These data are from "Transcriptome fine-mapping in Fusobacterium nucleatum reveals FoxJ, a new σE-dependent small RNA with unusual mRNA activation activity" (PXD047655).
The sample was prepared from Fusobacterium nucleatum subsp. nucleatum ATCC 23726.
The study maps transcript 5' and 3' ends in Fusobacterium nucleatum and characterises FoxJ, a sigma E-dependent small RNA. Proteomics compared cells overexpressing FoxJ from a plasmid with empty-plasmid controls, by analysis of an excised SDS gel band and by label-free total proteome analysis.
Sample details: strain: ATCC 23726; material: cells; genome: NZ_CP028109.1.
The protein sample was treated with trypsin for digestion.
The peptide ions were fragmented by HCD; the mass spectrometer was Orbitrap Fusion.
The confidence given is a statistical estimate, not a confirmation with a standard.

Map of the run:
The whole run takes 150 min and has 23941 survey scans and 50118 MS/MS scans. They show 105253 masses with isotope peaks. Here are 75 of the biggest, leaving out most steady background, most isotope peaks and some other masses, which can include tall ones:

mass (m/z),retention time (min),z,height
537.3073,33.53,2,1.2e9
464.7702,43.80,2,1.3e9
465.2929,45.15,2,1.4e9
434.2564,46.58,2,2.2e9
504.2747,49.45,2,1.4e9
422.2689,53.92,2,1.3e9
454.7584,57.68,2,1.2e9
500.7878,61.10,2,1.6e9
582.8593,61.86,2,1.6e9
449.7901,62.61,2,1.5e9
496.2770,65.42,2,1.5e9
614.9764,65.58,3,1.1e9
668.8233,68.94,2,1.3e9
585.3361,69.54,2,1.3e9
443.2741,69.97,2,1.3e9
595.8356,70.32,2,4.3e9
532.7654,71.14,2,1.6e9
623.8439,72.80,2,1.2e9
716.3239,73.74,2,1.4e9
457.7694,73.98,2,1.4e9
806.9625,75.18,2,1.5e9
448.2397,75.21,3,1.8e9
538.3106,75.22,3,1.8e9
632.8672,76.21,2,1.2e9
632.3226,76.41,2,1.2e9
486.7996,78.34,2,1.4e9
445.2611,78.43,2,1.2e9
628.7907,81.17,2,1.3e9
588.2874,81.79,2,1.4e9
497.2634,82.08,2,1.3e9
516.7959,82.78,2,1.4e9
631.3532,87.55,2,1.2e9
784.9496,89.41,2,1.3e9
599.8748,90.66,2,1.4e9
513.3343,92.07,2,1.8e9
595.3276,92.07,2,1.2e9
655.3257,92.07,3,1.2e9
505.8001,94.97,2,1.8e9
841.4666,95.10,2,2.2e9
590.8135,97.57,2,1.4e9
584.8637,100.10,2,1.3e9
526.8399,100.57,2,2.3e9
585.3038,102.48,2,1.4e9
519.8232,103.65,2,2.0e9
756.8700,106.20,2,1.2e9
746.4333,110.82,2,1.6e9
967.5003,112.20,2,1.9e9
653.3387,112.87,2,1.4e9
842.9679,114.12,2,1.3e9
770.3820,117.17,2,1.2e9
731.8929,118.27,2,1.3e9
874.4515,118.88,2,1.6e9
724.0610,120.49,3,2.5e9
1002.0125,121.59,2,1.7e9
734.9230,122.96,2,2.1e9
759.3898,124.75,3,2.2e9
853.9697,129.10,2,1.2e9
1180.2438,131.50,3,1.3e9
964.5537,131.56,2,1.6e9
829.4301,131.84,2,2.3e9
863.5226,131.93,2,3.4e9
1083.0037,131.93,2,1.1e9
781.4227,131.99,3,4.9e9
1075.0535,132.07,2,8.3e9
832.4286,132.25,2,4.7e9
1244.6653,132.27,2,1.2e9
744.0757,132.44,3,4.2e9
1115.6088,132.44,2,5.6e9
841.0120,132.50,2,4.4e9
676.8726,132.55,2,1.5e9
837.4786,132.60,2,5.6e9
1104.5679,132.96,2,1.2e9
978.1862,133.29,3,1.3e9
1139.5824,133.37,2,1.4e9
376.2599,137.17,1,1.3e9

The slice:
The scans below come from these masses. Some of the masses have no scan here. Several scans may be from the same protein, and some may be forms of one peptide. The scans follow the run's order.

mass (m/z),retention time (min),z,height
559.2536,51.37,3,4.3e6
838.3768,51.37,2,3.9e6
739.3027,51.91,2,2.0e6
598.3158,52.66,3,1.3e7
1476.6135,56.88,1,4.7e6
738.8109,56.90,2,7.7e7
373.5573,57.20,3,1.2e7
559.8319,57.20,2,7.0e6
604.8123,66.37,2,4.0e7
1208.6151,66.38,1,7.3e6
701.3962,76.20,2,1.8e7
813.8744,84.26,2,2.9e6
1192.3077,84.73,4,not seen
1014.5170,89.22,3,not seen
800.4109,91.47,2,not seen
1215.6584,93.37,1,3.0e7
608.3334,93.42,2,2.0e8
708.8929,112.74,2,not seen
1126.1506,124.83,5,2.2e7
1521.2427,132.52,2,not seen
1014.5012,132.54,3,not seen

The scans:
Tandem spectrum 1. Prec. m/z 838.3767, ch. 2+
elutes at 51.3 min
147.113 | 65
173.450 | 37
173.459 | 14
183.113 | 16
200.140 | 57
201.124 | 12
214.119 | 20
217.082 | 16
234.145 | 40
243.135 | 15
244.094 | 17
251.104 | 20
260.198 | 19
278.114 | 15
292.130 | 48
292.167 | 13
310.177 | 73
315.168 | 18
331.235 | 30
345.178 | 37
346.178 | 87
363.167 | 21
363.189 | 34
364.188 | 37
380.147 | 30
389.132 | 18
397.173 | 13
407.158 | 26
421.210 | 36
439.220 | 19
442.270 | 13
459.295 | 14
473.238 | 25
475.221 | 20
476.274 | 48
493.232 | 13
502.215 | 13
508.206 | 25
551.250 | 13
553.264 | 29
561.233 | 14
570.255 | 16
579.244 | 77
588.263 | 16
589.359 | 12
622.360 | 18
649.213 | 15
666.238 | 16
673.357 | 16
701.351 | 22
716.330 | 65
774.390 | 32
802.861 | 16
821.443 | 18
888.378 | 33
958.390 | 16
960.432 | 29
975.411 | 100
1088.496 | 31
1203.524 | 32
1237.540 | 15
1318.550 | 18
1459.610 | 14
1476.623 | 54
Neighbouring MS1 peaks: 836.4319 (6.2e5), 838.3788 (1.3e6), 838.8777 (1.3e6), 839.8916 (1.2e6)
Candidate peptides:
- AKGTDDISGDYNEYK (high)
Source protein: DUF4367 domain-containing protein (HMPREF0397_0255, D5RAM0)
Fragment matches:
147.113 | 65 (y1)
173.450 | 37 (?)
173.459 | 14 (?)
183.113 | 16 (b2-NH3)
200.140 | 57 (b2)
201.124 | 12 (int IS)
214.119 | 20 (?)
217.082 | 16 (int TD)
234.145 | 40 (?)
243.135 | 15 (?)
244.094 | 17 (int NE)
251.104 | 20 (?)
260.198 | 19 (?)
278.114 | 15 (int YN)
292.130 | 48 (?)
292.167 | 13 (y2-H2O)
310.177 | 73 (y2)
315.168 | 18 (?)
331.235 | 30 (?)
345.178 | 37 (?)
346.178 | 87 (?)
363.167 | 21 (?)
363.189 | 34 (?)
364.188 | 37 (?)
380.147 | 30 (?)
389.132 | 18 (int GTDD)
397.173 | 13 (?)
407.158 | 26 (int YNE)
421.210 | 36 (y3-H2O)
439.220 | 19 (y3)
442.270 | 13 (?)
459.295 | 14 (?)
473.238 | 25 (b5)
475.221 | 20 (?)
476.274 | 48 (?)
493.232 | 13 (?)
502.215 | 13 (?)
508.206 | 25 (?)
551.250 | 13 (?)
553.264 | 29 (y4)
561.233 | 14 (?)
570.255 | 16 (b6-H2O)
579.244 | 77 (?)
588.263 | 16 (b6)
589.359 | 12 (?)
622.360 | 18 (?)
649.213 | 15 (?)
666.238 | 16 (?)
673.357 | 16 (a7)
701.351 | 22 (b7)
716.330 | 65 (y5)
774.390 | 32 (?)
802.861 | 16 (y14++)
821.443 | 18 (?)
888.378 | 33 (y7)
958.390 | 16 (y8-NH3)
960.432 | 29 (b10)
975.411 | 100 (y8)
1088.496 | 31 (y9)
1203.524 | 32 (y10)
1237.540 | 15 (b12)
1318.550 | 18 (y11)
1459.610 | 14 (?)
1476.623 | 54 (y13)

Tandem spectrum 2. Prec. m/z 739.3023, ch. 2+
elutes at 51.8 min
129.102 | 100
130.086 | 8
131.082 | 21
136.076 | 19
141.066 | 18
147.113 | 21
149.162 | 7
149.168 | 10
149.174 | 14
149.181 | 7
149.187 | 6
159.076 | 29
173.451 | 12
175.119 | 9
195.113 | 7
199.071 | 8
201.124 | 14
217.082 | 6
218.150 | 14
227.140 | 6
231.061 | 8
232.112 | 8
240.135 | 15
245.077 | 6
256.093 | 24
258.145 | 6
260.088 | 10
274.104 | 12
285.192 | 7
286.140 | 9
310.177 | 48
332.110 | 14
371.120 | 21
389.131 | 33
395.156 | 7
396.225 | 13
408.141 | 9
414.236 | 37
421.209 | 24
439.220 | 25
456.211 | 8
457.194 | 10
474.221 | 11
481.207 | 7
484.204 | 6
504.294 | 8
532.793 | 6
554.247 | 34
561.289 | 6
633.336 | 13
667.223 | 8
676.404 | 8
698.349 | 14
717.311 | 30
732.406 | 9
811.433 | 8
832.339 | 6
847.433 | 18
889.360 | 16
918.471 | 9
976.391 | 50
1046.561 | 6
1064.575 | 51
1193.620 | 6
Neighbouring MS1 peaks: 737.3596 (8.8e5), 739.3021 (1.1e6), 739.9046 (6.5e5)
Against scan 1, the neutral mass is about 198.15 Da lighter. Shared peaks include scan 1's y1, y2 and y3.
Candidate peptides:
- GTDDISGDYN[+0.9840]EYK (high)
Source protein: DUF4367 domain-containing protein (HMPREF0397_0255, D5RAM0)
Fragment matches:
129.102 | 100 (y1-H2O)
130.086 | 8 (y1-NH3)
131.082 | 21 (a2)
136.076 | 19 (imm(Y))
141.066 | 18 (b2-H2O)
147.113 | 21 (y1)
149.162 | 7 (?)
149.168 | 10 (?)
149.174 | 14 (?)
149.181 | 7 (?)
149.187 | 6 (?)
159.076 | 29 (b2)
173.451 | 12 (?)
175.119 | 9 (?)
195.113 | 7 (?)
199.071 | 8 (int TD-H2O)
201.124 | 14 (int IS)
217.082 | 6 (int TD)
218.150 | 14 (?)
227.140 | 6 (?)
231.061 | 8 (int DD)
232.112 | 8 (?)
240.135 | 15 (int ISG-H2O)
245.077 | 6 (int N[+0.9840]E)
256.093 | 24 (b3-H2O)
258.145 | 6 (int ISG)
260.088 | 10 (int SGD)
274.104 | 12 (b3)
285.192 | 7 (?)
286.140 | 9 (?)
310.177 | 48 (y2)
332.110 | 14 (int TDD)
371.120 | 21 (b4-H2O)
389.131 | 33 (b4)
395.156 | 7 (?)
396.225 | 13 (?)
408.141 | 9 (int YN[+0.9840]E)
414.236 | 37 (?)
421.209 | 24 (y3-H2O)
439.220 | 25 (y3)
456.211 | 8 (?)
457.194 | 10 (?)
474.221 | 11 (?)
481.207 | 7 (?)
484.204 | 6 (b5-H2O)
504.294 | 8 (?)
532.793 | 6 (?)
554.247 | 34 (y4)
561.289 | 6 (?)
633.336 | 13 (?)
667.223 | 8 (?)
676.404 | 8 (?)
698.349 | 14 (?)
717.311 | 30 (y5)
732.406 | 9 (?)
811.433 | 8 (?)
832.339 | 6 (y6)
847.433 | 18 (?)
889.360 | 16 (y7)
918.471 | 9 (?)
976.391 | 50 (y8)
1046.561 | 6 (?)
1064.575 | 51 (?)
1193.620 | 6 (?)

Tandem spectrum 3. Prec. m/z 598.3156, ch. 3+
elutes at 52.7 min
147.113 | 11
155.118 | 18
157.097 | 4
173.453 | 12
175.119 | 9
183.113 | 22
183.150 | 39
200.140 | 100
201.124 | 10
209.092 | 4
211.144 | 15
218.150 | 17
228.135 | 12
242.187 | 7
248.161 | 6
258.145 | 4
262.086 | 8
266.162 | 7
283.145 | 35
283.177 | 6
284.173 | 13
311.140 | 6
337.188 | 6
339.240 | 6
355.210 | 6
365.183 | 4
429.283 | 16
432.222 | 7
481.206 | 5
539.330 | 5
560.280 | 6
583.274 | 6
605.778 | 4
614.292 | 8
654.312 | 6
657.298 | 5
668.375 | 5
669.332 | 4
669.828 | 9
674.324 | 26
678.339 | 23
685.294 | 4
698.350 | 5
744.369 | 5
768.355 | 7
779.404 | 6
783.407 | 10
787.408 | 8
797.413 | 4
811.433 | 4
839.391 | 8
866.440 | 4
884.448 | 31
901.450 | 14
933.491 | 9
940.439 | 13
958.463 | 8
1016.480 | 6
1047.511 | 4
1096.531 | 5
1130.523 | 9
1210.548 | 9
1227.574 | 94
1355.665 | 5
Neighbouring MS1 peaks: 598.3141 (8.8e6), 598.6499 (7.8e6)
Candidate peptides:
- NIPIKPNDNINQQER (high)
Source protein: Uncharacterized protein (HMPREF0397_1129, D5RD44)
Fragment matches:
147.113 | 11 (?)
155.118 | 18 (?)
157.097 | 4 (?)
173.453 | 12 (?)
175.119 | 9 (y1)
183.113 | 22 (?)
183.150 | 39 (int IP-CO)
200.140 | 100 (a2)
201.124 | 10 (?)
209.092 | 4 (?)
211.144 | 15 (int IP)
218.150 | 17 (?)
228.135 | 12 (b2)
242.187 | 7 (int IK)
248.161 | 6 (?)
258.145 | 4 (?)
262.086 | 8 (?)
266.162 | 7 (?)
283.145 | 35 (?)
283.177 | 6 (?)
284.173 | 13 (?)
311.140 | 6 (?)
337.188 | 6 (?)
339.240 | 6 (int PIK)
355.210 | 6 (?)
365.183 | 4 (?)
429.283 | 16 (?)
432.222 | 7 (y3)
481.206 | 5 (?)
539.330 | 5 (?)
560.280 | 6 (y4)
583.274 | 6 (?)
605.778 | 4 (y10-NH3++)
614.292 | 8 (y10++)
654.312 | 6 (?)
657.298 | 5 (y5-NH3)
668.375 | 5 (?)
669.332 | 4 (y11-H2O++)
669.828 | 9 (y11-NH3++)
674.324 | 26 (y5)
678.339 | 23 (y11++)
685.294 | 4 (?)
698.350 | 5 (?)
744.369 | 5 (?)
768.355 | 7 (?)
779.404 | 6 (?)
783.407 | 10 (y13++)
787.408 | 8 (y6)
797.413 | 4 (?)
811.433 | 4 (?)
839.391 | 8 (?)
866.440 | 4 (?)
884.448 | 31 (?)
901.450 | 14 (y7)
933.491 | 9 (?)
940.439 | 13 (?)
958.463 | 8 (?)
1016.480 | 6 (y8)
1047.511 | 4 (?)
1096.531 | 5 (?)
1130.523 | 9 (y9)
1210.548 | 9 (y10-NH3)
1227.574 | 94 (y10)
1355.665 | 5 (y11)

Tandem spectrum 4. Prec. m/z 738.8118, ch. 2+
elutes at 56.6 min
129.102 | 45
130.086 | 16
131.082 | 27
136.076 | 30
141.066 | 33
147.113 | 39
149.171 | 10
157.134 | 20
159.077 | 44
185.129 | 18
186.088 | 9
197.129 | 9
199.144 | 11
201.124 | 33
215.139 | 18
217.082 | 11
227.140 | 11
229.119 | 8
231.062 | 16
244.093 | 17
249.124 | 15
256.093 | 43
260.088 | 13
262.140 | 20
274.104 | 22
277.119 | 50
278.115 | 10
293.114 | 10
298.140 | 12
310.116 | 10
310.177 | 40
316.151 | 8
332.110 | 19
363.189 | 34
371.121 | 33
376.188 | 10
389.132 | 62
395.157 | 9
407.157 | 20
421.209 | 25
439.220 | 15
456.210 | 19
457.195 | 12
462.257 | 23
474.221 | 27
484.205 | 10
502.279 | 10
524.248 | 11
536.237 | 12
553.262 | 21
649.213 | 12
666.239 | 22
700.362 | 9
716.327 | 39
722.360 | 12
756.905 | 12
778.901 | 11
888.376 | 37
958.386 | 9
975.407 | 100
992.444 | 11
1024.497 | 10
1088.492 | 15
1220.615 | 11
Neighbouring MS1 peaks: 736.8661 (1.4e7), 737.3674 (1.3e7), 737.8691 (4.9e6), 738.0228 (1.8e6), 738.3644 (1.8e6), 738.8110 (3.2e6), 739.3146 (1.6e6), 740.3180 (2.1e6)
Against scan 2, the neutral mass is about 0.98 Da lighter. The peaks in common include scan 2's b2, b3, b4, y1, y2 and y3. Shifted by that mass: scan 2's y4 to 553.262, y5 to 716.327, y7 to 888.376, y8 to 975.407.
Candidate peptides:
- GTDDISGDYNEYK (high)
Source protein: DUF4367 domain-containing protein (HMPREF0397_0255, D5RAM0)
Fragment matches:
129.102 | 45 (y1-H2O)
130.086 | 16 (y1-NH3)
131.082 | 27 (a2)
136.076 | 30 (imm(Y))
141.066 | 33 (b2-H2O)
147.113 | 39 (y1)
149.171 | 10 (?)
157.134 | 20 (?)
159.077 | 44 (b2)
185.129 | 18 (?)
186.088 | 9 (?)
197.129 | 9 (?)
199.144 | 11 (?)
201.124 | 33 (int IS)
215.139 | 18 (?)
217.082 | 11 (int TD)
227.140 | 11 (?)
229.119 | 8 (int DI)
231.062 | 16 (int DD)
244.093 | 17 (int NE)
249.124 | 15 (?)
256.093 | 43 (b3-H2O)
260.088 | 13 (int SGD)
262.140 | 20 (?)
274.104 | 22 (b3)
277.119 | 50 (?)
278.115 | 10 (int YN)
293.114 | 10 (int EY)
298.140 | 12 (int DIS-H2O)
310.116 | 10 (?)
310.177 | 40 (y2)
316.151 | 8 (int DIS)
332.110 | 19 (int TDD)
363.189 | 34 (?)
371.121 | 33 (b4-H2O)
376.188 | 10 (?)
389.132 | 62 (b4)
395.157 | 9 (?)
407.157 | 20 (int YNE)
421.209 | 25 (y3-H2O)
439.220 | 15 (y3)
456.210 | 19 (?)
457.195 | 12 (?)
462.257 | 23 (?)
474.221 | 27 (?)
484.205 | 10 (b5-H2O)
502.279 | 10 (?)
524.248 | 11 (?)
536.237 | 12 (y4-NH3)
553.262 | 21 (y4)
649.213 | 12 (?)
666.239 | 22 (?)
700.362 | 9 (?)
716.327 | 39 (y5)
722.360 | 12 (?)
756.905 | 12 (?)
778.901 | 11 (?)
888.376 | 37 (y7)
958.386 | 9 (y8-NH3)
975.407 | 100 (y8)
992.444 | 11 (?)
1024.497 | 10 (?)
1088.492 | 15 (y9)
1220.615 | 11 (?)

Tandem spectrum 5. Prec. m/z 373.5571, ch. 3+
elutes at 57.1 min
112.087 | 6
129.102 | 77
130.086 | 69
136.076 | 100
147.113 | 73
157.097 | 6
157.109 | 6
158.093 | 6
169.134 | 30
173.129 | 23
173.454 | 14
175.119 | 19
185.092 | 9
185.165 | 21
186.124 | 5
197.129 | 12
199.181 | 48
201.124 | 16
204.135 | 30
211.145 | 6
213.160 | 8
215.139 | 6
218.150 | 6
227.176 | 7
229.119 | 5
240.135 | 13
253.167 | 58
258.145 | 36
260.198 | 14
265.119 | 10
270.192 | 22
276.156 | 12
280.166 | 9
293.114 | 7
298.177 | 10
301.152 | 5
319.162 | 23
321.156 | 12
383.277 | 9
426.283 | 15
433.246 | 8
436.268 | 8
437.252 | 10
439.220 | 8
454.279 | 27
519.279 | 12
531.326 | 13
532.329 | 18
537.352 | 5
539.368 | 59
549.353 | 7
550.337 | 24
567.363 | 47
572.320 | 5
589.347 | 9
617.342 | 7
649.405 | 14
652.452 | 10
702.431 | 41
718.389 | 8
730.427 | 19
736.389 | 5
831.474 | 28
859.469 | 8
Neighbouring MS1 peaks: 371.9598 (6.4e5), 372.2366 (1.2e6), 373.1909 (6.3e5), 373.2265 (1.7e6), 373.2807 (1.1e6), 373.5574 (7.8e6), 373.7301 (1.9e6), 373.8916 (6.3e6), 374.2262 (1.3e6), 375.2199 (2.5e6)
Candidate peptides:
- LLRPSLYEK (high)
Source protein: Uncharacterized protein (HMPREF0397_1129, D5RD44)
Fragment matches:
112.087 | 6 (imm(R-NH3))
129.102 | 77 (y1-H2O)
130.086 | 69 (y1-NH3)
136.076 | 100 (imm(Y))
147.113 | 73 (y1)
157.097 | 6 (?)
157.109 | 6 (?)
158.093 | 6 (?)
169.134 | 30 (?)
173.129 | 23 (?)
173.454 | 14 (?)
175.119 | 19 (?)
185.092 | 9 (?)
185.165 | 21 (?)
186.124 | 5 (?)
197.129 | 12 (?)
199.181 | 48 (a2)
201.124 | 16 (?)
204.135 | 30 (?)
211.145 | 6 (?)
213.160 | 8 (?)
215.139 | 6 (?)
218.150 | 6 (?)
227.176 | 7 (b2)
229.119 | 5 (?)
240.135 | 13 (?)
253.167 | 58 (?)
258.145 | 36 (y2-H2O)
260.198 | 14 (?)
265.119 | 10 (?)
270.192 | 22 (?)
276.156 | 12 (y2)
280.166 | 9 (int PSL-H2O)
293.114 | 7 (?)
298.177 | 10 (int PSL)
301.152 | 5 (?)
319.162 | 23 (?)
321.156 | 12 (?)
383.277 | 9 (b3)
426.283 | 15 (?)
433.246 | 8 (?)
436.268 | 8 (?)
437.252 | 10 (?)
439.220 | 8 (y3)
454.279 | 27 (int LRPS)
519.279 | 12 (?)
531.326 | 13 (?)
532.329 | 18 (?)
537.352 | 5 (?)
539.368 | 59 (a5)
549.353 | 7 (b5-H2O)
550.337 | 24 (b5-NH3)
567.363 | 47 (b5)
572.320 | 5 (?)
589.347 | 9 (?)
617.342 | 7 (?)
649.405 | 14 (?)
652.452 | 10 (?)
702.431 | 41 (?)
718.389 | 8 (?)
730.427 | 19 (?)
736.389 | 5 (y6)
831.474 | 28 (?)
859.469 | 8 (?)

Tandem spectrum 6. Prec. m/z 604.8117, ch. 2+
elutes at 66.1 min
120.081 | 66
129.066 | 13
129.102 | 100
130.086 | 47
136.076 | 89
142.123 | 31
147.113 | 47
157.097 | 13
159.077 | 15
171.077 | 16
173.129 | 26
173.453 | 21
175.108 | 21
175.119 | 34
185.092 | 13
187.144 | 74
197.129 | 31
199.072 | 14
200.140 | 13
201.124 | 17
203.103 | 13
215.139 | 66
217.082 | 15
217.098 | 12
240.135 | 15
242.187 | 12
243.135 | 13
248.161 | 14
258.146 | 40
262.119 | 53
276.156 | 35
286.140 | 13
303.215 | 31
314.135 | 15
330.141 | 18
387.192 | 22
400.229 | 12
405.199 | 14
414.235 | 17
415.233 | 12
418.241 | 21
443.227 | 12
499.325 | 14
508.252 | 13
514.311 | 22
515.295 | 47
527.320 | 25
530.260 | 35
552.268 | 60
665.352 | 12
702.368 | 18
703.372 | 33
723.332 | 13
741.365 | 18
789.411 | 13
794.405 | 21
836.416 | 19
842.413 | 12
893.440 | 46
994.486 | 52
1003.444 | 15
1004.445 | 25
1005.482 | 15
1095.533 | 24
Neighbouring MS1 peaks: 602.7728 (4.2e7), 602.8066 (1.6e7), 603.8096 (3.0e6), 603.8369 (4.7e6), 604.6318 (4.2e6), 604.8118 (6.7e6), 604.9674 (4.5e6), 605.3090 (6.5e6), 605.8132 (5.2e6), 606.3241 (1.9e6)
Candidate peptides:
- ITTGGNIFEEK (high)
Source protein: DUF4367 domain-containing protein (HMPREF0397_0605, D5RBM0)
Fragment matches:
120.081 | 66 (imm(F))
129.066 | 13 (?)
129.102 | 100 (y1-H2O)
130.086 | 47 (y1-NH3)
136.076 | 89 (?)
142.123 | 31 (?)
147.113 | 47 (y1)
157.097 | 13 (?)
159.077 | 15 (?)
171.077 | 16 (?)
173.129 | 26 (?)
173.453 | 21 (?)
175.108 | 21 (?)
175.119 | 34 (?)
185.092 | 13 (?)
187.144 | 74 (a2)
197.129 | 31 (b2-H2O)
199.072 | 14 (?)
200.140 | 13 (?)
201.124 | 17 (?)
203.103 | 13 (?)
215.139 | 66 (b2)
217.082 | 15 (?)
217.098 | 12 (?)
240.135 | 15 (?)
242.187 | 12 (?)
243.135 | 13 (?)
248.161 | 14 (?)
258.146 | 40 (y2-H2O)
262.119 | 53 (?)
276.156 | 35 (y2)
286.140 | 13 (?)
303.215 | 31 (?)
314.135 | 15 (?)
330.141 | 18 (int TGGN)
387.192 | 22 (y3-H2O)
400.229 | 12 (?)
405.199 | 14 (y3)
414.235 | 17 (?)
415.233 | 12 (?)
418.241 | 21 (?)
443.227 | 12 (?)
499.325 | 14 (?)
508.252 | 13 (?)
514.311 | 22 (?)
515.295 | 47 (?)
527.320 | 25 (?)
530.260 | 35 (?)
552.268 | 60 (y4)
665.352 | 12 (y5)
702.368 | 18 (?)
703.372 | 33 (?)
723.332 | 13 (?)
741.365 | 18 (?)
789.411 | 13 (?)
794.405 | 21 (?)
836.416 | 19 (y7)
842.413 | 12 (?)
893.440 | 46 (y8)
994.486 | 52 (y9)
1003.444 | 15 (?)
1004.445 | 25 (?)
1005.482 | 15 (?)
1095.533 | 24 (y10)

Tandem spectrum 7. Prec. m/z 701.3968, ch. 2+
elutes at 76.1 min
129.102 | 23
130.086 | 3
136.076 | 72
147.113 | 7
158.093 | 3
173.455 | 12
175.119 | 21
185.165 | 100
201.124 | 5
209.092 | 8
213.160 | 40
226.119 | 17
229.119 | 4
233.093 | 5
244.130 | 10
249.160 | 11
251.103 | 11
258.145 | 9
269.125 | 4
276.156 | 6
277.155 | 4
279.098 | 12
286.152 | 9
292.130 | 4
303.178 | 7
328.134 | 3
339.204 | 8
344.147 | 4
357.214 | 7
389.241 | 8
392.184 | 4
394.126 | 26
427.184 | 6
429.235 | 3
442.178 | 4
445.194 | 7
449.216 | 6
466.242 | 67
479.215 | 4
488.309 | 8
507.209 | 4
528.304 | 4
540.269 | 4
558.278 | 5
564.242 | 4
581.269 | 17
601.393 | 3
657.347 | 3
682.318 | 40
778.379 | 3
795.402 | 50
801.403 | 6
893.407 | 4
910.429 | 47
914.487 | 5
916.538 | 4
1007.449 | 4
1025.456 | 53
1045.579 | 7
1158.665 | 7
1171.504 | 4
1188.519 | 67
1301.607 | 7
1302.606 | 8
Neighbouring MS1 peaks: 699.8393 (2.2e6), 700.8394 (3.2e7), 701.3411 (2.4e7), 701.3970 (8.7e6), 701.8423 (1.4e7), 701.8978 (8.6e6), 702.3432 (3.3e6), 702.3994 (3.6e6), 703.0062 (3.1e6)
Candidate peptides:
- DKLEDTVIVIEK (fairly high)
Source protein: DUF4367 domain-containing protein (HMPREF0397_0605, D5RBM0)
Fragment matches:
129.102 | 23 (y1-H2O)
130.086 | 3 (y1-NH3)
136.076 | 72 (?)
147.113 | 7 (y1)
158.093 | 3 (?)
173.455 | 12 (?)
175.119 | 21 (?)
185.165 | 100 (?)
201.124 | 5 (?)
209.092 | 8 (?)
213.160 | 40 (?)
226.119 | 17 (b2-H2O)
229.119 | 4 (?)
233.093 | 5 (?)
244.130 | 10 (b2)
249.160 | 11 (?)
251.103 | 11 (?)
258.145 | 9 (y2-H2O)
269.125 | 4 (?)
276.156 | 6 (y2)
277.155 | 4 (?)
279.098 | 12 (?)
286.152 | 9 (?)
292.130 | 4 (?)
303.178 | 7 (?)
328.134 | 3 (?)
339.204 | 8 (b3-H2O)
344.147 | 4 (?)
357.214 | 7 (b3)
389.241 | 8 (y3)
392.184 | 4 (?)
394.126 | 26 (?)
427.184 | 6 (?)
429.235 | 3 (?)
442.178 | 4 (?)
445.194 | 7 (?)
449.216 | 6 (?)
466.242 | 67 (?)
479.215 | 4 (?)
488.309 | 8 (y4)
507.209 | 4 (?)
528.304 | 4 (?)
540.269 | 4 (?)
558.278 | 5 (?)
564.242 | 4 (?)
581.269 | 17 (?)
601.393 | 3 (y5)
657.347 | 3 (?)
682.318 | 40 (?)
778.379 | 3 (?)
795.402 | 50 (?)
801.403 | 6 (b7)
893.407 | 4 (?)
910.429 | 47 (?)
914.487 | 5 (b8)
916.538 | 4 (y8)
1007.449 | 4 (?)
1025.456 | 53 (?)
1045.579 | 7 (y9)
1158.665 | 7 (y10)
1171.504 | 4 (?)
1188.519 | 67 (?)
1301.607 | 7 (?)
1302.606 | 8 (?)
Probable second peptide in the scan: VLYDDLTDYQR, 2+, precursor 700.84. Ions: y1 175.119, b2 213.160, y2 303.178, y3 466.242, y4 581.269, y5 682.318, y6 795.402, y7 910.429, y8 1025.456, y9 1188.519, y10 1301.607

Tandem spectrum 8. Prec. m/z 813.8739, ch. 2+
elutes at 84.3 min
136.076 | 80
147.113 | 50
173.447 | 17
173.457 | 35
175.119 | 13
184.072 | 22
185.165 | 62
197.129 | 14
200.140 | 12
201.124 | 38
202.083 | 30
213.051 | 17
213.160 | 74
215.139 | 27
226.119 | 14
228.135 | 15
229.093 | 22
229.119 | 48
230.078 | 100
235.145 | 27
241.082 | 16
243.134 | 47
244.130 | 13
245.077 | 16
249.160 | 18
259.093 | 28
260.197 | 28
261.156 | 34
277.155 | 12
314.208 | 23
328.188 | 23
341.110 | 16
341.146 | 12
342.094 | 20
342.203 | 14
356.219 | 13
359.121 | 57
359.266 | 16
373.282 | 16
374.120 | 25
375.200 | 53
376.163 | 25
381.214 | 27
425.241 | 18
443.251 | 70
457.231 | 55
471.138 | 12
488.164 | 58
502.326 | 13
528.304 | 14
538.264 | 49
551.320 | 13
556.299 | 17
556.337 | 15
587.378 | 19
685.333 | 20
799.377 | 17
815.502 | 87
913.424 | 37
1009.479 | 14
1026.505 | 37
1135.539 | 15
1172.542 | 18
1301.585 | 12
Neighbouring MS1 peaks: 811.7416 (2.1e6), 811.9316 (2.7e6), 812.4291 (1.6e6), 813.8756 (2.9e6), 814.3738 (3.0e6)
Candidate peptides:
- NDEEILNNFYNNK (high)
Source protein: Uncharacterized protein (HMPREF0397_1129, D5RD44)
Fragment matches:
136.076 | 80 (imm(Y))
147.113 | 50 (y1)
173.447 | 17 (?)
173.457 | 35 (?)
175.119 | 13 (?)
184.072 | 22 (?)
185.165 | 62 (?)
197.129 | 14 (?)
200.140 | 12 (?)
201.124 | 38 (?)
202.083 | 30 (a2)
213.051 | 17 (b2-NH3)
213.160 | 74 (?)
215.139 | 27 (?)
226.119 | 14 (?)
228.135 | 15 (?)
229.093 | 22 (?)
229.119 | 48 (?)
230.078 | 100 (b2)
235.145 | 27 (?)
241.082 | 16 (?)
243.134 | 47 (?)
244.130 | 13 (y2-NH3)
245.077 | 16 (?)
249.160 | 18 (?)
259.093 | 28 (?)
260.197 | 28 (?)
261.156 | 34 (y2)
277.155 | 12 (?)
314.208 | 23 (?)
328.188 | 23 (?)
341.110 | 16 (b3-H2O)
341.146 | 12 (?)
342.094 | 20 (b3-NH3)
342.203 | 14 (?)
356.219 | 13 (int EIL)
359.121 | 57 (b3)
359.266 | 16 (?)
373.282 | 16 (?)
374.120 | 25 (int DEE)
375.200 | 53 (y3)
376.163 | 25 (int NNF)
381.214 | 27 (?)
425.241 | 18 (?)
443.251 | 70 (?)
457.231 | 55 (?)
471.138 | 12 (b4-NH3)
488.164 | 58 (b4)
502.326 | 13 (?)
528.304 | 14 (?)
538.264 | 49 (y4)
551.320 | 13 (?)
556.299 | 17 (?)
556.337 | 15 (?)
587.378 | 19 (?)
685.333 | 20 (y5)
799.377 | 17 (y6)
815.502 | 87 (?)
913.424 | 37 (y7)
1009.479 | 14 (y8-NH3)
1026.505 | 37 (y8)
1135.539 | 15 (?)
1172.542 | 18 (?)
1301.585 | 12 (?)

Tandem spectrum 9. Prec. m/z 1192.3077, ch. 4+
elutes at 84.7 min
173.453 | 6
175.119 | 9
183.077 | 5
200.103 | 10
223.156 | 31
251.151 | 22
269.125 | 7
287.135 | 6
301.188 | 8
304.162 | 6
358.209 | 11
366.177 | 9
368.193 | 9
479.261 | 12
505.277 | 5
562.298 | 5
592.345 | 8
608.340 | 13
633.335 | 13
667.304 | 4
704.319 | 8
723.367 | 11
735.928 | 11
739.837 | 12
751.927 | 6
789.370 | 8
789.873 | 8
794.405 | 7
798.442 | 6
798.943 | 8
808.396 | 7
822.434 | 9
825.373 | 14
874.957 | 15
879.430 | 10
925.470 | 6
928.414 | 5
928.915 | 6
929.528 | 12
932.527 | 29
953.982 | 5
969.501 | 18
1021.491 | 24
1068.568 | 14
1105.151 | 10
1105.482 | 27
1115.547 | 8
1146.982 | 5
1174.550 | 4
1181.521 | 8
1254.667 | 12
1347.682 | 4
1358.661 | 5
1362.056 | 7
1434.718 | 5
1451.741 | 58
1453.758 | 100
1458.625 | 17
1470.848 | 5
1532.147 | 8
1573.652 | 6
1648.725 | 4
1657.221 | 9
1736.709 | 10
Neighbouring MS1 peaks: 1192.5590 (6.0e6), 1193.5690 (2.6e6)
Candidate peptides: no peptide assigned

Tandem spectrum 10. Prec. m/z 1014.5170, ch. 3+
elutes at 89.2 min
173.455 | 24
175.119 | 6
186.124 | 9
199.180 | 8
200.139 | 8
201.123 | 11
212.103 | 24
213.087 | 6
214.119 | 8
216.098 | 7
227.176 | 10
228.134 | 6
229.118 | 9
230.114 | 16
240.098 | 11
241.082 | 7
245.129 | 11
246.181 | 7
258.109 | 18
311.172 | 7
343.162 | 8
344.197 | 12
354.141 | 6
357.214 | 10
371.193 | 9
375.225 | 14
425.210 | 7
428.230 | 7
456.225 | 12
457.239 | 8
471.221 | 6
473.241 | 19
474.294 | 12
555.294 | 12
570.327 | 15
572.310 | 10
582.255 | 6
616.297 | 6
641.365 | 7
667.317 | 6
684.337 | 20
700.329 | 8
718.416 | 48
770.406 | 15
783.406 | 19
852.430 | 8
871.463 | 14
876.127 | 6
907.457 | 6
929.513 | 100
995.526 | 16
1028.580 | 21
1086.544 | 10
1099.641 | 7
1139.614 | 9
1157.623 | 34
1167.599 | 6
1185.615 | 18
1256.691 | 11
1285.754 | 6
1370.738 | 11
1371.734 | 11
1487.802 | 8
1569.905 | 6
Candidate peptides:
- AKQEIAETTNVTQEQNVEVPNPFVEVK (high)
Source protein: DUF4367 domain-containing protein (HMPREF0397_0255, D5RAM0)
Fragment matches:
173.455 | 24 (?)
175.119 | 6 (?)
186.124 | 9 (int NV-CO)
199.180 | 8 (?)
200.139 | 8 (b2)
201.123 | 11 (int VT)
212.103 | 24 (int PN)
213.087 | 6 (?)
214.119 | 8 (int NV)
216.098 | 7 (int TN)
227.176 | 10 (?)
228.134 | 6 (?)
229.118 | 9 (int VE)
230.114 | 16 (int TQ)
240.098 | 11 (int QE-H2O)
241.082 | 7 (?)
245.129 | 11 (int PF)
246.181 | 7 (y2)
258.109 | 18 (int QE)
311.172 | 7 (b3-NH3)
343.162 | 8 (int NVE)
344.197 | 12 (int PFV)
354.141 | 6 (?)
357.214 | 10 (y3-H2O)
371.193 | 9 (int QEI)
375.225 | 14 (y3)
425.210 | 7 (?)
428.230 | 7 (?)
456.225 | 12 (int PNPF)
457.239 | 8 (b4)
471.221 | 6 (int EQNV)
473.241 | 19 (int PFVE)
474.294 | 12 (y4)
555.294 | 12 (int PNPFV)
570.327 | 15 (b5)
572.310 | 10 (int PFVEV)
582.255 | 6 (?)
616.297 | 6 (?)
641.365 | 7 (b6)
667.317 | 6 (?)
684.337 | 20 (int PNPFVE)
700.329 | 8 (?)
718.416 | 48 (y6)
770.406 | 15 (b7)
783.406 | 19 (?)
852.430 | 8 (?)
871.463 | 14 (?)
876.127 | 6 (?)
907.457 | 6 (?)
929.513 | 100 (y8)
995.526 | 16 (?)
1028.580 | 21 (y9)
1086.544 | 10 (b10)
1099.641 | 7 (?)
1139.614 | 9 (y10-H2O)
1157.623 | 34 (y10)
1167.599 | 6 (b11-H2O)
1185.615 | 18 (b11)
1256.691 | 11 (y11)
1285.754 | 6 (?)
1370.738 | 11 (y12)
1371.734 | 11 (y12 isotope)
1487.802 | 8 (?)
1569.905 | 6 (?)

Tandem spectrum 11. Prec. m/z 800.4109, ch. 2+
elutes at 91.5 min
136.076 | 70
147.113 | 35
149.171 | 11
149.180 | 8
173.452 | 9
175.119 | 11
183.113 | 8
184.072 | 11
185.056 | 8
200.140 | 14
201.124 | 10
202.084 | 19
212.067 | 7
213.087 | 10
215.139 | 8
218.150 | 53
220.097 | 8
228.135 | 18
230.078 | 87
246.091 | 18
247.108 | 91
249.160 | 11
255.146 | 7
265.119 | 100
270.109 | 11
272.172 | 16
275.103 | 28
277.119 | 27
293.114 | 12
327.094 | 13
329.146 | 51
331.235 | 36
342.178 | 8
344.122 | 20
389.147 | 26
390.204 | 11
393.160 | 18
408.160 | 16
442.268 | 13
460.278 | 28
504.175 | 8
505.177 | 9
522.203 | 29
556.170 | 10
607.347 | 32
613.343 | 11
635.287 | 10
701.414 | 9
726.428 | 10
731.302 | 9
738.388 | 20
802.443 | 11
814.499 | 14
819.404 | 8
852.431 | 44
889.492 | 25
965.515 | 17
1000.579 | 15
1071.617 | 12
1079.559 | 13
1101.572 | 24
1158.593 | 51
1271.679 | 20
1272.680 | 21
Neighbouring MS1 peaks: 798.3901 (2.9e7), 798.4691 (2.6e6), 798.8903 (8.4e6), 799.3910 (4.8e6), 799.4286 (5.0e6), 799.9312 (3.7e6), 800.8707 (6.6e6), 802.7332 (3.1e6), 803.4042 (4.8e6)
Candidate peptides:
- NDVLGPDYLNLNPR (high)
Source protein: DUF4367 domain-containing protein (HMPREF0397_0605, D5RBM0)
Fragment matches:
136.076 | 70 (imm(Y))
147.113 | 35 (?)
149.171 | 11 (?)
149.180 | 8 (?)
173.452 | 9 (?)
175.119 | 11 (y1)
183.113 | 8 (?)
184.072 | 11 (?)
185.056 | 8 (?)
200.140 | 14 (?)
201.124 | 10 (?)
202.084 | 19 (a2)
212.067 | 7 (b2-H2O)
213.087 | 10 (?)
215.139 | 8 (?)
218.150 | 53 (?)
220.097 | 8 (?)
228.135 | 18 (?)
230.078 | 87 (b2)
246.091 | 18 (?)
247.108 | 91 (?)
249.160 | 11 (?)
255.146 | 7 (y2-NH3)
265.119 | 100 (?)
270.109 | 11 (int GPD)
272.172 | 16 (y2)
275.103 | 28 (?)
277.119 | 27 (?)
293.114 | 12 (?)
327.094 | 13 (?)
329.146 | 51 (b3)
331.235 | 36 (?)
342.178 | 8 (int NLN)
344.122 | 20 (?)
389.147 | 26 (?)
390.204 | 11 (?)
393.160 | 18 (?)
408.160 | 16 (?)
442.268 | 13 (?)
460.278 | 28 (?)
504.175 | 8 (?)
505.177 | 9 (?)
522.203 | 29 (?)
556.170 | 10 (?)
607.347 | 32 (?)
613.343 | 11 (y5)
635.287 | 10 (?)
701.414 | 9 (?)
726.428 | 10 (y6)
731.302 | 9 (?)
738.388 | 20 (?)
802.443 | 11 (?)
814.499 | 14 (?)
819.404 | 8 (?)
852.431 | 44 (?)
889.492 | 25 (y7)
965.515 | 17 (?)
1000.579 | 15 (?)
1071.617 | 12 (?)
1079.559 | 13 (?)
1101.572 | 24 (y9)
1158.593 | 51 (y10)
1271.679 | 20 (y11)
1272.680 | 21 (y11 isotope)

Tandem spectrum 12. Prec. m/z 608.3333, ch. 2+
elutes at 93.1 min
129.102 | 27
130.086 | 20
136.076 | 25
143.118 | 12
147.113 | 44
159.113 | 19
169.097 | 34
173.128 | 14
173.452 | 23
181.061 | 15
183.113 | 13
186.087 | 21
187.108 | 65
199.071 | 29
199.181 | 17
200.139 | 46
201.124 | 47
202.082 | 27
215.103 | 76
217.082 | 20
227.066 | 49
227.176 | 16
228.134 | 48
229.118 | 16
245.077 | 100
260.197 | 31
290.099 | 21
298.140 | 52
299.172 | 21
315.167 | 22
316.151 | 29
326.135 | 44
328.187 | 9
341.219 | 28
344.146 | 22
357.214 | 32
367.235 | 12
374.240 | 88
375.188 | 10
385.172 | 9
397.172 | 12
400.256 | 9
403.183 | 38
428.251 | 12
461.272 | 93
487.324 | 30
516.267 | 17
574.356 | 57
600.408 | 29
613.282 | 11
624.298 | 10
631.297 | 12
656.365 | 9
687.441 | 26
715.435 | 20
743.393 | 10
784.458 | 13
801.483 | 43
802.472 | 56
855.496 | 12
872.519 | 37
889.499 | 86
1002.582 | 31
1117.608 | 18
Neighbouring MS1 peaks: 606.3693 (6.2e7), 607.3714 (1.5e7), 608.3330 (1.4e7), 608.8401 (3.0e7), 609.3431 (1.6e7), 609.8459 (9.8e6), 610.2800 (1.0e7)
Candidate peptides:
- EDVANLISNIK (high)
Source protein: DUF4367 domain-containing protein (HMPREF0397_0255, D5RAM0)
Fragment matches:
129.102 | 27 (y1-H2O)
130.086 | 20 (y1-NH3)
136.076 | 25 (?)
143.118 | 12 (?)
147.113 | 44 (y1)
159.113 | 19 (?)
169.097 | 34 (?)
173.128 | 14 (int IS-CO)
173.452 | 23 (?)
181.061 | 15 (?)
183.113 | 13 (int IS-H2O)
186.087 | 21 (int AN)
187.108 | 65 (?)
199.071 | 29 (?)
199.181 | 17 (int LI-CO)
200.139 | 46 (int NL-CO)
201.124 | 47 (int IS)
202.082 | 27 (int SN)
215.103 | 76 (?)
217.082 | 20 (a2)
227.066 | 49 (b2-H2O)
227.176 | 16 (int LI)
228.134 | 48 (int NL)
229.118 | 16 (?)
245.077 | 100 (b2)
260.197 | 31 (y2)
290.099 | 21 (?)
298.140 | 52 (?)
299.172 | 21 (int ANL)
315.167 | 22 (int ISN)
316.151 | 29 (a3)
326.135 | 44 (b3-H2O)
328.187 | 9 (?)
341.219 | 28 (int NLI)
344.146 | 22 (b3)
357.214 | 32 (y3-NH3)
367.235 | 12 (?)
374.240 | 88 (y3)
375.188 | 10 (?)
385.172 | 9 (?)
397.172 | 12 (b4-H2O)
400.256 | 9 (?)
403.183 | 38 (?)
428.251 | 12 (y8-NH3++)
461.272 | 93 (y4)
487.324 | 30 (?)
516.267 | 17 (?)
574.356 | 57 (y5)
600.408 | 29 (?)
613.282 | 11 (?)
624.298 | 10 (b6-H2O)
631.297 | 12 (?)
656.365 | 9 (?)
687.441 | 26 (y6)
715.435 | 20 (?)
743.393 | 10 (?)
784.458 | 13 (y7-NH3)
801.483 | 43 (y7)
802.472 | 56 (?)
855.496 | 12 (y8-NH3)
872.519 | 37 (y8)
889.499 | 86 (?)
1002.582 | 31 (?)
1117.608 | 18 (?)
Probable second peptide in the scan: VDLSSDLINLK, 2+, precursor 608.84. Ions: b2 215.103, b3 328.187, y4 487.324, y5 600.408, y6 715.435, y7 802.472, y8 889.499, y9 1002.582, y10 1117.608

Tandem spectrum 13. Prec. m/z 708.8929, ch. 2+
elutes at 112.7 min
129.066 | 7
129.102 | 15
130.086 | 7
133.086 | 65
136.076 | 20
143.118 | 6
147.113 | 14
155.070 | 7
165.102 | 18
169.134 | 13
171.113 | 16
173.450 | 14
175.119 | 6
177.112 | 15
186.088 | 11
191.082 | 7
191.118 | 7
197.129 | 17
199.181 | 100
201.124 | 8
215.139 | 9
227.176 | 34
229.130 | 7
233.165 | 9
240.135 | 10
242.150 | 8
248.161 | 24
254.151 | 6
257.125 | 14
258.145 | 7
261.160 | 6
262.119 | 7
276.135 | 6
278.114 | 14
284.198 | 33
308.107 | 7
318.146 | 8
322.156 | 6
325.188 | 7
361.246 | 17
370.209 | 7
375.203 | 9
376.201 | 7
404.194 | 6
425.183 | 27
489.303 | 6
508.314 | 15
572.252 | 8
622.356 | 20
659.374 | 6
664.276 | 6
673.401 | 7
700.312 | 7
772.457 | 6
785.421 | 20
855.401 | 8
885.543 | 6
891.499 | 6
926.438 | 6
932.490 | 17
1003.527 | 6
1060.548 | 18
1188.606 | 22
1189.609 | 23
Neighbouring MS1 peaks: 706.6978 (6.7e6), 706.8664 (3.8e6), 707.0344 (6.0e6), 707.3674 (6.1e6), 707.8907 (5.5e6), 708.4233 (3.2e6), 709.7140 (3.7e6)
Candidate peptides:
- ILGAGAFYNFITK isolated at M+2 (high)
Source protein: DHHA1 domain protein (HMPREF0397_1870, D5RF85)
Fragment matches:
129.066 | 7 (int GA)
129.102 | 15 (y1-H2O)
130.086 | 7 (y1-NH3)
133.086 | 65 (?)
136.076 | 20 (imm(Y))
143.118 | 6 (int LG-CO)
147.113 | 14 (y1)
155.070 | 7 (?)
165.102 | 18 (?)
169.134 | 13 (?)
171.113 | 16 (int LG)
173.450 | 14 (?)
175.119 | 6 (?)
177.112 | 15 (?)
186.088 | 11 (int GAG)
191.082 | 7 (?)
191.118 | 7 (?)
197.129 | 17 (int IT-H2O)
199.181 | 100 (a2)
201.124 | 8 (?)
215.139 | 9 (int IT)
227.176 | 34 (b2)
229.130 | 7 (?)
233.165 | 9 (int FI-CO)
240.135 | 10 (?)
242.150 | 8 (int LGA)
248.161 | 24 (y2)
254.151 | 6 (?)
257.125 | 14 (int GAGA)
258.145 | 7 (?)
261.160 | 6 (int FI)
262.119 | 7 (int NF)
276.135 | 6 (int GAF)
278.114 | 14 (int YN)
284.198 | 33 (b3)
308.107 | 7 (?)
318.146 | 8 (?)
322.156 | 6 (?)
325.188 | 7 (?)
361.246 | 17 (y3)
370.209 | 7 (?)
375.203 | 9 (int NFI)
376.201 | 7 (?)
404.194 | 6 (?)
425.183 | 27 (int FYN)
489.303 | 6 (?)
508.314 | 15 (y4)
572.252 | 8 (int FYNF)
622.356 | 20 (y5)
659.374 | 6 (?)
664.276 | 6 (?)
673.401 | 7 (?)
700.312 | 7 (?)
772.457 | 6 (?)
785.421 | 20 (y6)
855.401 | 8 (?)
885.543 | 6 (?)
891.499 | 6 (?)
926.438 | 6 (?)
932.490 | 17 (y7)
1003.527 | 6 (y8)
1060.548 | 18 (y9)
1188.606 | 22 (y11)
1189.609 | 23 (y11 isotope)

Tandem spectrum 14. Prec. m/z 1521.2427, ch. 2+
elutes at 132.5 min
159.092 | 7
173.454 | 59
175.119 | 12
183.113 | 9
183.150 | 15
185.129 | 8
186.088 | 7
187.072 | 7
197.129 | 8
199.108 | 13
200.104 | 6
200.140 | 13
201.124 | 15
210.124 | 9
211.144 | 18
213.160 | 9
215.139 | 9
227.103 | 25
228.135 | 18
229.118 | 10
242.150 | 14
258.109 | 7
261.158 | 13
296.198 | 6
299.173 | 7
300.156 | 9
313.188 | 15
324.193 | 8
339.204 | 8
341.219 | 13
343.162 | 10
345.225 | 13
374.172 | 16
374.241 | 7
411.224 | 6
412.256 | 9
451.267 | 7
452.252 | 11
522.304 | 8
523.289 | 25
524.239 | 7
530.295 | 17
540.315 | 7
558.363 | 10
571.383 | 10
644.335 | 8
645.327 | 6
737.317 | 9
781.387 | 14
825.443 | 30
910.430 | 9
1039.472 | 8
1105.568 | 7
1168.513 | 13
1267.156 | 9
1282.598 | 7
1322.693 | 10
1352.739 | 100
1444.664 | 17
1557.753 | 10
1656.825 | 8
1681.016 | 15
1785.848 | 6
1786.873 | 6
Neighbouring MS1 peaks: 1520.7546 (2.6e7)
Candidate peptides:
- QVIQAIENDMIEVIYLEEESGYEGLR isolated at M+1 (low)
- QVIQAIEN[+0.9840]DMIEVIYLEEESGYEGLR (low)
Source protein: DUF4367 domain-containing protein (HMPREF0397_0255, D5RAM0)
Fragment matches (top candidate):
159.092 | 7 (?)
173.454 | 59 (?)
175.119 | 12 (y1)
183.113 | 9 (?)
183.150 | 15 (?)
185.129 | 8 (?)
186.088 | 7 (?)
187.072 | 7 (?)
197.129 | 8 (?)
199.108 | 13 (?)
200.104 | 6 (?)
200.140 | 13 (a2)
201.124 | 15 (?)
210.124 | 9 (b2-H2O)
211.144 | 18 (?)
213.160 | 9 (?)
215.139 | 9 (?)
227.103 | 25 (?)
228.135 | 18 (b2)
229.118 | 10 (?)
242.150 | 14 (?)
258.109 | 7 (?)
261.158 | 13 (?)
296.198 | 6 (?)
299.173 | 7 (?)
300.156 | 9 (int EGL)
313.188 | 15 (int IQA)
324.193 | 8 (b3-NH3)
339.204 | 8 (?)
341.219 | 13 (b3)
343.162 | 10 (?)
345.225 | 13 (y3)
374.172 | 16 (int MIE)
374.241 | 7 (?)
411.224 | 6 (?)
412.256 | 9 (int VIQA)
451.267 | 7 (b4-H2O)
452.252 | 11 (b4-NH3)
522.304 | 8 (b5-H2O)
523.289 | 25 (b5-NH3)
524.239 | 7 (?)
530.295 | 17 (?)
540.315 | 7 (b5)
558.363 | 10 (?)
571.383 | 10 (?)
644.335 | 8 (?)
645.327 | 6 (?)
737.317 | 9 (?)
781.387 | 14 (y7)
825.443 | 30 (?)
910.430 | 9 (y8)
1039.472 | 8 (y9)
1105.568 | 7 (?)
1168.513 | 13 (y10)
1267.156 | 9 (?)
1282.598 | 7 (?)
1322.693 | 10 (?)
1352.739 | 100 (?)
1444.664 | 17 (y12)
1557.753 | 10 (y13)
1656.825 | 8 (y14)
1681.016 | 15 (?)
1785.848 | 6 (y15)
1786.873 | 6 (?)

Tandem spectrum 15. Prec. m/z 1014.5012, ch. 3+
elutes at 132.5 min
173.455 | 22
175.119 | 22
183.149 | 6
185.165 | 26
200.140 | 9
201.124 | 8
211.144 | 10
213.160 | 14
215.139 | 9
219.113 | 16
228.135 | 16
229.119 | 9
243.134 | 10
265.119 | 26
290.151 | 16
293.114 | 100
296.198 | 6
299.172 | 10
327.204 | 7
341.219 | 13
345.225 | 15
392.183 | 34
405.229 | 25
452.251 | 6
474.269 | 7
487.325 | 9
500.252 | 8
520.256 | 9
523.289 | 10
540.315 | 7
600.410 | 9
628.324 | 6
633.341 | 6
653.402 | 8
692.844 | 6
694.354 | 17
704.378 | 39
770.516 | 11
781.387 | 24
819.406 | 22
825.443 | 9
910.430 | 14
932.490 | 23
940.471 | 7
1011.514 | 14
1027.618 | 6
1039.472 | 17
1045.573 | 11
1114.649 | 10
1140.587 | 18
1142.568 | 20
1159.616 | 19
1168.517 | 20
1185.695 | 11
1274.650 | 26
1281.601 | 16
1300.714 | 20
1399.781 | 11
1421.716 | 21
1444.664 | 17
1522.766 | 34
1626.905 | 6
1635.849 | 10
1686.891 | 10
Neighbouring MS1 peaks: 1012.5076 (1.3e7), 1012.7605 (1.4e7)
Candidate peptides:
- QVIQAIENDMIEVIYLEEESGYEGLR isolated at M+1 (high)
Source protein: DUF4367 domain-containing protein (HMPREF0397_0255, D5RAM0)
Fragment matches:
173.455 | 22 (?)
175.119 | 22 (y1)
183.149 | 6 (?)
185.165 | 26 (?)
200.140 | 9 (a2)
201.124 | 8 (?)
211.144 | 10 (?)
213.160 | 14 (?)
215.139 | 9 (?)
219.113 | 16 (?)
228.135 | 16 (b2)
229.119 | 9 (?)
243.134 | 10 (?)
265.119 | 26 (?)
290.151 | 16 (?)
293.114 | 100 (?)
296.198 | 6 (?)
299.172 | 10 (?)
327.204 | 7 (?)
341.219 | 13 (b3)
345.225 | 15 (y3)
392.183 | 34 (?)
405.229 | 25 (?)
452.251 | 6 (b4-NH3)
474.269 | 7 (y4)
487.325 | 9 (?)
500.252 | 8 (?)
520.256 | 9 (?)
523.289 | 10 (b5-NH3)
540.315 | 7 (b5)
600.410 | 9 (?)
628.324 | 6 (?)
633.341 | 6 (?)
653.402 | 8 (b6)
692.844 | 6 (?)
694.354 | 17 (y6)
704.378 | 39 (?)
770.516 | 11 (?)
781.387 | 24 (y7)
819.406 | 22 (?)
825.443 | 9 (?)
910.430 | 14 (y8)
932.490 | 23 (?)
940.471 | 7 (?)
1011.514 | 14 (b9)
1027.618 | 6 (?)
1039.472 | 17 (y9)
1045.573 | 11 (?)
1114.649 | 10 (?)
1140.587 | 18 (?)
1142.568 | 20 (?)
1159.616 | 19 (?)
1168.517 | 20 (y10)
1185.695 | 11 (?)
1274.650 | 26 (?)
1281.601 | 16 (y11)
1300.714 | 20 (?)
1399.781 | 11 (?)
1421.716 | 21 (?)
1444.664 | 17 (y12)
1522.766 | 34 (?)
1626.905 | 6 (?)
1635.849 | 10 (?)
1686.891 | 10 (?)

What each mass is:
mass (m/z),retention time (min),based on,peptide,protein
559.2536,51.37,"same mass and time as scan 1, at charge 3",AKGTDDISGDYNEYK,DUF4367 domain-containing protein (D5RAM0)
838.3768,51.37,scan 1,AKGTDDISGDYNEYK,DUF4367 domain-containing protein (D5RAM0)
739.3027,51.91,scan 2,GTDDISGDYN[+0.9840]EYK,DUF4367 domain-containing protein (D5RAM0)
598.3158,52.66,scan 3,NIPIKPNDNINQQER,Uncharacterized protein (D5RD44)
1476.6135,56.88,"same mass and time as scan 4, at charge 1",GTDDISGDYNEYK,DUF4367 domain-containing protein (D5RAM0)
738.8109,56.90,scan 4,GTDDISGDYNEYK,DUF4367 domain-containing protein (D5RAM0)
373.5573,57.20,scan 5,LLRPSLYEK,Uncharacterized protein (D5RD44)
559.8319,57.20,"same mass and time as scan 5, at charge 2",LLRPSLYEK,Uncharacterized protein (D5RD44)
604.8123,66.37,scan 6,ITTGGNIFEEK,DUF4367 domain-containing protein (D5RBM0)
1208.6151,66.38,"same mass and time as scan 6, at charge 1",ITTGGNIFEEK,DUF4367 domain-containing protein (D5RBM0)
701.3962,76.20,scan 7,DKLEDTVIVIEK,DUF4367 domain-containing protein (D5RBM0)
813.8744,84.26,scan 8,NDEEILNNFYNNK,Uncharacterized protein (D5RD44)
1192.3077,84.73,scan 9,unknown,-
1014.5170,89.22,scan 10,AKQEIAETTNVTQEQNVEVPNPFVEVK,DUF4367 domain-containing protein (D5RAM0)
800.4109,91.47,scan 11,NDVLGPDYLNLNPR,DUF4367 domain-containing protein (D5RBM0)
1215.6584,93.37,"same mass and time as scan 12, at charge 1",EDVANLISNIK,DUF4367 domain-containing protein (D5RAM0)
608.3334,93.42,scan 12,EDVANLISNIK,DUF4367 domain-containing protein (D5RAM0)
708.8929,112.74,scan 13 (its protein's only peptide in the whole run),ILGAGAFYNFITK isolated at M+2,DHHA1 domain protein (D5RF85) (rests on one peptide)
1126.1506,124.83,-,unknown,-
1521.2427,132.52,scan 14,QVIQAIENDMIEVIYLEEESGYEGLR isolated at M+1 (uncertain),DUF4367 domain-containing protein (D5RAM0)
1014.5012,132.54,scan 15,QVIQAIENDMIEVIYLEEESGYEGLR isolated at M+1,DUF4367 domain-containing protein (D5RAM0)

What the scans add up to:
- Scans 1, 2, 4, 10, 12, 14 and 15: 5 peptides of DUF4367 domain-containing protein (HMPREF0397_0255, D5RAM0). These scans cover residues 23-49, 74-99, 103-117 and 162-172 of its 172 residues.
- Scans 3, 5 and 8: 3 peptides of Uncharacterized protein (HMPREF0397_1129, D5RD44). These scans cover residues 118-132, 176-184 and 204-216 of its 216 residues.
- Scans 6, 7 and 11: 3 peptides of DUF4367 domain-containing protein (HMPREF0397_0605, D5RBM0). These scans cover residues 52-63, 72-85 and 194-204 of its 239 residues.